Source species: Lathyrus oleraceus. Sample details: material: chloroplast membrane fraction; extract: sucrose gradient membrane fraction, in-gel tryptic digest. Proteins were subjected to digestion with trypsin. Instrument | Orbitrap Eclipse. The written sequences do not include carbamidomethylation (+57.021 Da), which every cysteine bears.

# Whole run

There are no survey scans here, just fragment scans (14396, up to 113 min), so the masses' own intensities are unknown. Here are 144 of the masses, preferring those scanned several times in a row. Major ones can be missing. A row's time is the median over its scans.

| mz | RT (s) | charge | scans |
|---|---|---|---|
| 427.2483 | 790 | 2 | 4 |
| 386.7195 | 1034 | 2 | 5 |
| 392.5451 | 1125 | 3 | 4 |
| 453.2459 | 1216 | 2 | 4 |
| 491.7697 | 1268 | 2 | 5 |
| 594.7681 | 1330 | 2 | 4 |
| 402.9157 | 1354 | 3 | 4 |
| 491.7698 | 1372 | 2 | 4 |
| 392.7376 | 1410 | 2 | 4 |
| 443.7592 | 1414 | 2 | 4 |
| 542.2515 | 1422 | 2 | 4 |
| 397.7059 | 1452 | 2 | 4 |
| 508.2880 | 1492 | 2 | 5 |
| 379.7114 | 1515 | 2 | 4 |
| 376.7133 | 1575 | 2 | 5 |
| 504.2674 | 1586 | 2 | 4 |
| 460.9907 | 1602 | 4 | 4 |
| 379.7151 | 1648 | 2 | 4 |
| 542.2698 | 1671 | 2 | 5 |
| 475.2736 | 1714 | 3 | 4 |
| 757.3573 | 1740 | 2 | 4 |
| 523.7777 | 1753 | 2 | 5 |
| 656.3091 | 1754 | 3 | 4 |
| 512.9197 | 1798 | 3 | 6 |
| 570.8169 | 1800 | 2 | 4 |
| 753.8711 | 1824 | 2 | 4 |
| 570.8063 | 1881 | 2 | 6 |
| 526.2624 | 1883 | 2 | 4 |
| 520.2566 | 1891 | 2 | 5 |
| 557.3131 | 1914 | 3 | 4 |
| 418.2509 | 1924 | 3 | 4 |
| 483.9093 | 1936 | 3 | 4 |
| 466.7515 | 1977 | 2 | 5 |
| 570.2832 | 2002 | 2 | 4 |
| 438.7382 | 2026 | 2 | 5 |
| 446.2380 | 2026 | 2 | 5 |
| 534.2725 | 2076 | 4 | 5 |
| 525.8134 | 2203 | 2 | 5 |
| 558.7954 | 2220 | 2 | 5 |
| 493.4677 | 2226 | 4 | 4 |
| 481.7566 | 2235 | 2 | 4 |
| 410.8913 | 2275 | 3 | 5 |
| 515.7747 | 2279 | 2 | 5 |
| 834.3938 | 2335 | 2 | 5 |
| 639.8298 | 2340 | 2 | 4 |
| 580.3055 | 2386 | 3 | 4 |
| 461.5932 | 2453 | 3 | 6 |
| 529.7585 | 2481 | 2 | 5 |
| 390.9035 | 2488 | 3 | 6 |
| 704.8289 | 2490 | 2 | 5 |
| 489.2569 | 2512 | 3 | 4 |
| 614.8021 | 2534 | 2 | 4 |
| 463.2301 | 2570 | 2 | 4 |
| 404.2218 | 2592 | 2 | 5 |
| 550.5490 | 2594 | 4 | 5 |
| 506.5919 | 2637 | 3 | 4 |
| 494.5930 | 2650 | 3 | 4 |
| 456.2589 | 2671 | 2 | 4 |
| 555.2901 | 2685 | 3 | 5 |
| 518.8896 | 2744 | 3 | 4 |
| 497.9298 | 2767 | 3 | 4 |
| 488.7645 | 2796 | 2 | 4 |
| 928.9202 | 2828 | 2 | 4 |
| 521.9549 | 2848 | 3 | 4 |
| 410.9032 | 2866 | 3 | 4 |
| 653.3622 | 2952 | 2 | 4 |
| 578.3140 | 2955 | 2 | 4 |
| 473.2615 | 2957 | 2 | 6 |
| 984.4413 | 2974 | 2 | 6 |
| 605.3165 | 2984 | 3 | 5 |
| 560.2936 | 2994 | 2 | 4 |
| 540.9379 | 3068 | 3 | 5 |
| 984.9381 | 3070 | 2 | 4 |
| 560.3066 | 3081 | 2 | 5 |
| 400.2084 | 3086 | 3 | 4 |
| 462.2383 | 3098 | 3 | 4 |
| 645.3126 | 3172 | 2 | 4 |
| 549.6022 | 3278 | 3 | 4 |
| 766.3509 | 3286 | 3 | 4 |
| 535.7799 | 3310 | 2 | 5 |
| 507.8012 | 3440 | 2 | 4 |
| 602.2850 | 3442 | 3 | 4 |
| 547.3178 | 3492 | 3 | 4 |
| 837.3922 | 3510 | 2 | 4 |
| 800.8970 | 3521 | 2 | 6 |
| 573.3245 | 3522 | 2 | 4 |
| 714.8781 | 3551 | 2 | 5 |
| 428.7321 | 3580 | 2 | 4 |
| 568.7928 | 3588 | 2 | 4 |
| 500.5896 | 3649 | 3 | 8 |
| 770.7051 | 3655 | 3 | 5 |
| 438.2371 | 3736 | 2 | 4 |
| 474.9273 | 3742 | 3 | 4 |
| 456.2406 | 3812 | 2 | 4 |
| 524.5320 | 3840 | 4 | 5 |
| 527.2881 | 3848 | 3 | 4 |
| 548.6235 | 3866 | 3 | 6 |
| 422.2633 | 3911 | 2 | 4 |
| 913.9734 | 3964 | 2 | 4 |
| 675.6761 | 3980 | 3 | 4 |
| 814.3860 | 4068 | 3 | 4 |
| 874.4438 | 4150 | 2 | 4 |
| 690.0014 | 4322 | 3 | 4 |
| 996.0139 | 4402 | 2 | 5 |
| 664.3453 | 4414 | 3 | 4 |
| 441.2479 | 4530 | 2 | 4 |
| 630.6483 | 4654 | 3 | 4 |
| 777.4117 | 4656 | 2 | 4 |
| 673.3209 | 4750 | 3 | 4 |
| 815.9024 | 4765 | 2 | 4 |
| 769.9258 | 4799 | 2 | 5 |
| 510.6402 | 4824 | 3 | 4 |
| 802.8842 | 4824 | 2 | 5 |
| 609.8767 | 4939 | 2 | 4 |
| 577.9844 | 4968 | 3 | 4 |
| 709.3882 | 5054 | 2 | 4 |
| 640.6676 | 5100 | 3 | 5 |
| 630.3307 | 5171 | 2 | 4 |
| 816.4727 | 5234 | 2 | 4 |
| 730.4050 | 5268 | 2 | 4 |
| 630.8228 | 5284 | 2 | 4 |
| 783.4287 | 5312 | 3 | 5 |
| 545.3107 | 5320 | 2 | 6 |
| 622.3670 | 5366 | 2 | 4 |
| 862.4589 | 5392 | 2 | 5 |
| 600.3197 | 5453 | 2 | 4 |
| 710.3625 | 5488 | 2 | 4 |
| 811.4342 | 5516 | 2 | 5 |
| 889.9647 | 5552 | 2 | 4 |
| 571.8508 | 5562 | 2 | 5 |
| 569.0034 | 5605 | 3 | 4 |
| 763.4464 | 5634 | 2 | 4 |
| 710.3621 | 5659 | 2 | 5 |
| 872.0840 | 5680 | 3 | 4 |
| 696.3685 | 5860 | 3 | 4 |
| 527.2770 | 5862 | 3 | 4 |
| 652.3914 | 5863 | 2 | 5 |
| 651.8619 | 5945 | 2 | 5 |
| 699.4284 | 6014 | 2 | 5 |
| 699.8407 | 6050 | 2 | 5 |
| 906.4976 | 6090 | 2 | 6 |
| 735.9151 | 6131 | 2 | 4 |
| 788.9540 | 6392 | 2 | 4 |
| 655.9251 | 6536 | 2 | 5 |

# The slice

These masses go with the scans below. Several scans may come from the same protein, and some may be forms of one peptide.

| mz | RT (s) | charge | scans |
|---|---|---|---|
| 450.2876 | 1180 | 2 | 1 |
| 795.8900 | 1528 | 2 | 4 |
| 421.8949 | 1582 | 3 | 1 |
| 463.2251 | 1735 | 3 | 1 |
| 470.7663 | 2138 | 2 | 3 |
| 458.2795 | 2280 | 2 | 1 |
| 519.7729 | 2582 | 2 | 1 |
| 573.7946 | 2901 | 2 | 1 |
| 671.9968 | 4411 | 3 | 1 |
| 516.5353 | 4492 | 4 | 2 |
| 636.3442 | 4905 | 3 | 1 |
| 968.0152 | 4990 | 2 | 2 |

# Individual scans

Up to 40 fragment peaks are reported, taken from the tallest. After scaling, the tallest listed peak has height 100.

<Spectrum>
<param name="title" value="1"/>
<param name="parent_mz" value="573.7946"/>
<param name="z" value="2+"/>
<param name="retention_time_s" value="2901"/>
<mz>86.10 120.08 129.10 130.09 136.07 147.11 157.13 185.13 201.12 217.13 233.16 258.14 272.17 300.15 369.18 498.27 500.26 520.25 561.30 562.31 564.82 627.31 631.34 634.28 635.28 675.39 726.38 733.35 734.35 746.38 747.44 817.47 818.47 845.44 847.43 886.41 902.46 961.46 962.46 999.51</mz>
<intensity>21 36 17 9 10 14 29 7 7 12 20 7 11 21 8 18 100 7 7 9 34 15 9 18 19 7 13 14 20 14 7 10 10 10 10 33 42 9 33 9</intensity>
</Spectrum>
First choice: FPGVDNELQK (prob. 99%)
Peak identities:
y_9(2+): 500.26
y_8: 902.46
F immonium: 120.08
L/I immonium: 86.10
y_1-H2O: 129.10
y_1: 147.11
a_2: 217.13
y_7: 845.44
y_9: 999.51
y_1-NH3: 130.09
y_5: 631.34
int PGVD: 369.18
y_2-NH3: 258.14
Looks chimeric with: AIDLVDEAGSR [z=2] - b_2 185.13, b_3 300.15, y_6 634.28, y_7 733.35, y_9 961.46

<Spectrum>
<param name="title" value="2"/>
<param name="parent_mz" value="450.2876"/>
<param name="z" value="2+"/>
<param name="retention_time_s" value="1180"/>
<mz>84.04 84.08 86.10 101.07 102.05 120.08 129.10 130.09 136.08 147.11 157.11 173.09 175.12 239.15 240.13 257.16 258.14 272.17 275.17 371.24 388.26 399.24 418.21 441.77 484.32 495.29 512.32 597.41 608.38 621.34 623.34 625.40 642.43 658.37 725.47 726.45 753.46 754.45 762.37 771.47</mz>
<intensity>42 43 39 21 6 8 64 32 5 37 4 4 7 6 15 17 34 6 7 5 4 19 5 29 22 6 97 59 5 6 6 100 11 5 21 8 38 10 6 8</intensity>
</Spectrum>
First choice: RELLLQK (prob. 95%)
Peak identities:
b_5: 625.40
b_4: 512.32
y_1-H2O: 129.10
a_5: 597.41
K-NH3 immonium: 84.08
E-H2O immonium: 84.04
L/I immonium: 86.10
b_6: 753.46
y_1: 147.11
y_2-NH3: 258.14
y_1-NH3: 130.09
parent-NH3(2+): 441.77
a_4: 484.32
Q immonium: 101.07
a_6: 725.47
b_3: 399.24
y_2-H2O: 257.16
y_2: 275.17
E immonium: 102.05
b_4-NH3: 495.29
a_3: 371.24
b_5-NH3: 608.38
y_3: 388.26

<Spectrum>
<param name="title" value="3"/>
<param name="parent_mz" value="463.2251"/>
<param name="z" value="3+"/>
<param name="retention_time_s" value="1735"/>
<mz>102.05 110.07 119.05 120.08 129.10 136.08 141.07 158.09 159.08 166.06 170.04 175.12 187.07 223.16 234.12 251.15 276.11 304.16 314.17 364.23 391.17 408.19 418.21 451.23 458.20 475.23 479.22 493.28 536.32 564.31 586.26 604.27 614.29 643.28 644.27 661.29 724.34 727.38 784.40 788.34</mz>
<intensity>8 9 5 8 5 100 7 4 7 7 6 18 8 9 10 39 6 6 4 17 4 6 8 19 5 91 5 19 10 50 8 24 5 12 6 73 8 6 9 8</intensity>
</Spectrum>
First choice: IHIEAYGEGNER (prob. 99%)
Peak identities:
Y immonium: 136.08
y_4: 475.23
y_6: 661.29
b_5: 564.31
b_2: 251.15
y_5: 604.27
b_4: 493.28
int HIEA: 451.23
y_1: 175.12
b_3: 364.23
y_6-H2O: 643.28
a_5: 536.32
b_7: 784.40
a_2: 223.16
H immonium: 110.07
y_5-H2O: 586.26
y_3: 418.21
int GE: 187.07
E immonium: 102.05
int GE-CO: 159.08
y_6-NH3: 644.27
b_6: 727.38
y_2: 304.16
y_4-NH3: 458.20
y_1-NH3: 158.09
int IEA: 314.17

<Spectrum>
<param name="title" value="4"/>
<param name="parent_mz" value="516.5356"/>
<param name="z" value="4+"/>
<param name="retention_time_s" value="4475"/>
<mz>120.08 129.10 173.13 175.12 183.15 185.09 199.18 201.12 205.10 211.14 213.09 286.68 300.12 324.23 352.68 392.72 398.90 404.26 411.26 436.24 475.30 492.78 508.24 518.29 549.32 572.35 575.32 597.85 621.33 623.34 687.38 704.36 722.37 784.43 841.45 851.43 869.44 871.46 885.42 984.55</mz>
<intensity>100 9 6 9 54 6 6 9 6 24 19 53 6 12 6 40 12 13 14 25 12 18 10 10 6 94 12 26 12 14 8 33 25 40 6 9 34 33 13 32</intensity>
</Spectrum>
First choice: KYSEITFPILSPDPATKR (prob. 99%)
Peak identities:
F immonium: 120.08
y_5: 572.35
int PI-CO: 183.15
y_5(2+): 286.68
y_7(2+): 392.72
y_7: 784.43
b_7: 869.44
y_8: 871.46
b_6-H2O: 704.36
y_9: 984.55
y_11(2+): 597.85
b_6: 722.37
y_8(2+): 436.24
int PI: 211.14
int PD: 213.09
y_9(2+): 492.78
int PILS: 411.26
int PILSPD: 623.34
y_3: 404.26
int PIL: 324.23
y_4: 475.30
b_5: 621.33
y_11(3+): 398.90
b_4: 508.24
int LS: 201.12
b_7-H2O: 851.43
y_1: 175.12
y_6: 687.38
y_10(2+): 549.32
int SP: 185.09
int LS-CO: 173.13
int SPD: 300.12
a_7: 841.45
b_6-H2O(2+): 352.68

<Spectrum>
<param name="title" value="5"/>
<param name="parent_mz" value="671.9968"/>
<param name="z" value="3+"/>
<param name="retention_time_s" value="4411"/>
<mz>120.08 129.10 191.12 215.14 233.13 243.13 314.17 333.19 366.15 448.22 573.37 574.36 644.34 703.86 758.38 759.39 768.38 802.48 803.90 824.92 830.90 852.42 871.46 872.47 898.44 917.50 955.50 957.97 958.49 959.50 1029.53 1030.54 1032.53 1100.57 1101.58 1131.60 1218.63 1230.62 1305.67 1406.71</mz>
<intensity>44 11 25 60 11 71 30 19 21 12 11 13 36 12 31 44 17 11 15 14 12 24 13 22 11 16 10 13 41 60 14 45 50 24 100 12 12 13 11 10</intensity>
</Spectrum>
First choice: unidentified
Several fragments fit a peptide of similar m/z: LEAASINPVDWK [z=2] - b_2 243.13, b_3 314.17, y_2 333.19, y_3 448.22, y_5 644.34, y_6 758.38, y_7 871.46, y_9 1029.53, y_10 1100.57

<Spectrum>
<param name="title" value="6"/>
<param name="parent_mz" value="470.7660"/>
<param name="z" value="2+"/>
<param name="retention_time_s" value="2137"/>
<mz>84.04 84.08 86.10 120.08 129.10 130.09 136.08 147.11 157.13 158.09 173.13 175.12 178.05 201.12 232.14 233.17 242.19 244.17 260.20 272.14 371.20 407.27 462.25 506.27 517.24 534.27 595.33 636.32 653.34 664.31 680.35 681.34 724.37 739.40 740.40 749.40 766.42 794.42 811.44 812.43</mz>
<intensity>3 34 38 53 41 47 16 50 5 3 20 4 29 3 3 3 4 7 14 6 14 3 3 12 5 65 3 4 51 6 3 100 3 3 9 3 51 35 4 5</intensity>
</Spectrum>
First choice: RDVYFLK (prob. 99%)
Peak identities:
b_5: 681.34
b_4: 534.27
F immonium: 120.08
a_5: 653.34
a_6: 766.42
y_1: 147.11
y_1-NH3: 130.09
y_1-H2O: 129.10
L/I immonium: 86.10
b_6: 794.42
K-NH3 immonium: 84.08
Y immonium: 136.08
b_3: 371.20
y_2: 260.20
a_4: 506.27
b_2: 272.14
b_5-NH3: 664.31
b_4-NH3: 517.24
y_2-H2O: 242.19
parent-NH3(2+): 462.25
y_3: 407.27

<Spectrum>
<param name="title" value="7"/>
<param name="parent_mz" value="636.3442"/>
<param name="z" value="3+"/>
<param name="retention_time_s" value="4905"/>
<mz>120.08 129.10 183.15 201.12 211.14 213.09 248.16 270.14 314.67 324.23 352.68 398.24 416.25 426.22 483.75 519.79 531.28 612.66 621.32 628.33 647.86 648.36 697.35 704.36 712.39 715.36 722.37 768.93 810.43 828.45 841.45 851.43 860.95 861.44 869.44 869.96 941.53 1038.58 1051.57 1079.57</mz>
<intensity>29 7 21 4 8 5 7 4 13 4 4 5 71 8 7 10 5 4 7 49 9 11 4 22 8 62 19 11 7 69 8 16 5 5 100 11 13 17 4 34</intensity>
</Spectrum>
Against scan 4, this peptide measures about 156.10 Da lighter. Recurring here: scan 4's b_5, b_6 and b_7. Moved by the same mass, divided by the ion's charge: scan 4's y_3 to 248.16 (y_2 here), y_5 to 416.25 (y_4 here), y_6 to 531.28 (y_5 here), y_7 to 628.33 (y_6 here), y_7(2+) to 314.67 (y_6(2+) here).
First choice: KYSEITFPILSPDPATK (prob. 99%)
Peak identities:
b_7: 869.44
y_4: 416.25
y_8: 828.45
y_7: 715.36
y_6: 628.33
b_9: 1079.57
F immonium: 120.08
b_6-H2O: 704.36
int PI-CO: 183.15
b_6: 722.37
y_10: 1038.58
b_7-H2O: 851.43
y_6(2+): 314.67
y_9: 941.53
y_10(2+): 519.79
a_7: 841.45
int PI: 211.14
b_7-H2O(2+): 426.22
b_5: 621.32
y_1-H2O: 129.10
b_8(2+): 483.75
y_8-H2O: 810.43
y_2: 248.16
y_5: 531.28
int PD: 213.09
y_4-H2O: 398.24
b_6-H2O(2+): 352.68
int PIL: 324.23
int LS: 201.12
y_7-H2O: 697.35
int PAT: 270.14
a_9: 1051.57

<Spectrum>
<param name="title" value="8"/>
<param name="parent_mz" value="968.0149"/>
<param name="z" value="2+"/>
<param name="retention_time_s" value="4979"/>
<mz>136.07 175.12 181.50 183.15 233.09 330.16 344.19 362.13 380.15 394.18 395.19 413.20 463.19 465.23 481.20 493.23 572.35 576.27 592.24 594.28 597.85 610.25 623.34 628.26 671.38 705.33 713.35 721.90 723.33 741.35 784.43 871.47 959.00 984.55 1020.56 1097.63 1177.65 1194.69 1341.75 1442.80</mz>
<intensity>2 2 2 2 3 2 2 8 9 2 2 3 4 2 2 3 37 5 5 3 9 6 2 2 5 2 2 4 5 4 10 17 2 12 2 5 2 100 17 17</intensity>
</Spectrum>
Against scan 4, the neutral mass is about 128.10 Da lighter. The peaks in common include scan 4's y_1, y_5, y_7, y_8, y_9 and y_11(2+). Moved by the same mass: scan 4's b_4 to 380.15 (b_3 here), b_5 to 493.23 (b_4 here), b_6 to 594.28 (b_5 here), b_7 to 741.35 (b_6 here).
First choice: YSEITFPILSPDPATKR (prob. 99%)
Peak identities:
y_11: 1194.69
y_5: 572.35
y_12: 1341.75
y_13: 1442.80
y_8: 871.47
y_9: 984.55
y_7: 784.43
y_11(2+): 597.85
b_3: 380.15
b_3-H2O: 362.13
b_5-H2O: 576.27
y_12(2+): 671.38
b_6-H2O: 723.33
y_10: 1097.63
b_6: 741.35
y_13(2+): 721.90
int LSPD: 413.20
b_5: 594.28
b_4: 493.23
b_2-H2O: 233.09
y_1: 175.12
int SEI: 330.16
int PILSPD: 623.34
a_4: 465.23
y_11-NH3: 1177.65
Y immonium: 136.07
parent-H2O(2+): 959.00
a_6: 713.35

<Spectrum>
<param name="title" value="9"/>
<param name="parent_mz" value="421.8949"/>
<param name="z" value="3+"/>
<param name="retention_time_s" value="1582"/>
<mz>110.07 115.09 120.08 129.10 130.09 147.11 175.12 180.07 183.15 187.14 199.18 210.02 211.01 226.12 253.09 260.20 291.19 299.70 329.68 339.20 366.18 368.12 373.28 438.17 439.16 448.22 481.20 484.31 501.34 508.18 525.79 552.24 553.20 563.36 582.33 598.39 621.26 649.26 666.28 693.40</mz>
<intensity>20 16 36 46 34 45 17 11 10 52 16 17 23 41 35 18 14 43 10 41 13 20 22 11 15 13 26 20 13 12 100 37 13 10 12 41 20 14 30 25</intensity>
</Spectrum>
First choice: IDHDANPQLIK (prob. 99%)
Peak identities:
y_3(2+): 187.14
y_1-H2O: 129.10
y_1: 147.11
y_5(2+): 299.70
y_5: 598.39
int PQL: 339.20
int PQ: 226.12
b_5: 552.24
int DH: 253.09
y_1-NH3: 130.09
b_6: 666.28
b_4: 481.20
y_3: 373.28
y_4-NH3: 484.31
H immonium: 110.07
int DHD: 368.12
y_2: 260.20
int DHDA: 439.16
b_6-NH3: 649.26
y_5-NH3(2+): 291.19
y_4: 501.34
b_3: 366.18
int HDAN: 438.17

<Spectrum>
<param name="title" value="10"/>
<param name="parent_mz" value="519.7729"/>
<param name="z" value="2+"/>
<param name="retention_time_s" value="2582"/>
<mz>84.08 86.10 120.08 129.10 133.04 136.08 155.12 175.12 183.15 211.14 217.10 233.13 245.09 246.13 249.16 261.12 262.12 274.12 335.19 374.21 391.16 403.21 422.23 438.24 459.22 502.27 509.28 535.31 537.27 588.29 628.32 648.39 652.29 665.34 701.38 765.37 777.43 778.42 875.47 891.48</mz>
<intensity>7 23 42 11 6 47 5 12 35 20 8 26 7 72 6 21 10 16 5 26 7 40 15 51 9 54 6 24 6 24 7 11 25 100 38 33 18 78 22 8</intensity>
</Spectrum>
First choice: YPLYVGGNR (prob. 99%)
Peak identities:
y_6: 665.34
y_7: 778.42
y_5: 502.27
y_8(2+): 438.24
Y immonium: 136.08
y_4: 403.21
int PL-CO: 183.15
a_2: 233.13
b_3: 374.21
L/I immonium: 86.10
y_8: 875.47
b_2: 261.12
int PL: 211.14
y_1: 175.12
a_4: 509.28
b_4: 537.27

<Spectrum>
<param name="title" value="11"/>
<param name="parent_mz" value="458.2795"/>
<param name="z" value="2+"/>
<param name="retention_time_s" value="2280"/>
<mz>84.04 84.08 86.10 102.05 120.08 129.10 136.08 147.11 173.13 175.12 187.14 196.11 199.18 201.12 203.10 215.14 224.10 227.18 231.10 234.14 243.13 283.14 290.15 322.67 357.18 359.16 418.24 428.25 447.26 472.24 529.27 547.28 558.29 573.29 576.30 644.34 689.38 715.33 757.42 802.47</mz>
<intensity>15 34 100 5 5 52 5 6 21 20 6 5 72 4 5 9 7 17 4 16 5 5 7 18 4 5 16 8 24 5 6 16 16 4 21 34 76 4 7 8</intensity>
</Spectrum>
First choice: LILEGGVSK (prob. 99%)
Peak identities:
L/I immonium: 86.10
y_7: 689.38
a_2: 199.18
y_1-H2O: 129.10
K-NH3 immonium: 84.08
y_5: 447.26
y_6: 576.30
b_2: 227.18
y_2: 234.14
y_6-H2O: 558.29
E-H2O immonium: 84.04
int LE-CO: 215.14
y_8: 802.47
y_1: 147.11
E immonium: 102.05
int LE: 243.13
int LEGG: 357.18
Looks chimeric with: M(ox)GKPGQTEITLKDDLPEKDR [z=5] - y_1 175.12, y_2 290.15, y_3 418.24, y_4 547.28, y_5 644.34, y_6 757.42

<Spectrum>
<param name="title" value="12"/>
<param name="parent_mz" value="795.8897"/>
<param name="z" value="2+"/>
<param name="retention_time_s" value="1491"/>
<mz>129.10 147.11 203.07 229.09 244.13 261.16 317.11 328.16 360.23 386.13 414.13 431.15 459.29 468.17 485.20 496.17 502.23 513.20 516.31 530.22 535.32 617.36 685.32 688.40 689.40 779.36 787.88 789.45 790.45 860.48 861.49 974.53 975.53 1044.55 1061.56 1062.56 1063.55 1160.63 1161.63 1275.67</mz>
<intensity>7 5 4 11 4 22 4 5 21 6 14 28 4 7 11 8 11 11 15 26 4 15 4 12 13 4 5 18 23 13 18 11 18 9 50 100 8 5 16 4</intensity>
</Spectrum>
First choice: SN(deam)NNVSNATATGVVNK (prob. 95%)
Peak identities:
y_11: 1061.56
b_4: 431.15
b_5: 530.22
y_2: 261.16
y_3: 360.23
y_8: 789.45
y_6: 617.36
y_5: 516.31
b_4-NH3: 414.13
y_9: 860.48
y_7: 688.40
b_5-NH3: 513.20
a_5: 502.23
y_10: 974.53
int NN: 229.09
y_1-H2O: 129.10
y_12: 1160.63
int NNV: 328.16
y_1: 147.11
b_3: 317.11
b_2: 203.07
y_4: 459.29
y_2-NH3: 244.13

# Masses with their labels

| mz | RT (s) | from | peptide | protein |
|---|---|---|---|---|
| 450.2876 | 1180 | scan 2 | RELLLQK | Rhodanese domain-containing protein (A0A9D4WPK6) |
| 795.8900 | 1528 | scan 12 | SN(deam)NNVSNATATGVVNK | a variant or close relative of petA |
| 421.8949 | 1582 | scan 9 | IDHDANPQLIK | Thioredoxin domain-containing protein (A0A9D5ABD9) |
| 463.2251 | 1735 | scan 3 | IHIEAYGEGNER | GS2 |
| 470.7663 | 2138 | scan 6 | RDVYFLK | petA |
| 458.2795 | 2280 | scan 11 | LILEGGVSK | Ascorbate transporter (A0A9D4XX09) |
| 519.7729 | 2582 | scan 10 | YPLYVGGNR | petA |
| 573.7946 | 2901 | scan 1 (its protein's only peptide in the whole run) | FPGVDNELQK | Serine aminopeptidase S33 domain-containing protein (A0A9D4Y3S7) (rests on one peptide) |
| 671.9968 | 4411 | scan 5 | unknown | - |
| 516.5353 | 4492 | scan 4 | KYSEITFPILSPDPATKR | petA |
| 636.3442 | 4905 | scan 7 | KYSEITFPILSPDPATK | petA |
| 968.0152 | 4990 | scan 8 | YSEITFPILSPDPATKR | petA |

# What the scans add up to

- Scans 4, 6, 7, 8, 10 and 12: 6 peptides of Cytochrome f (petA, P00155) or of its close relatives.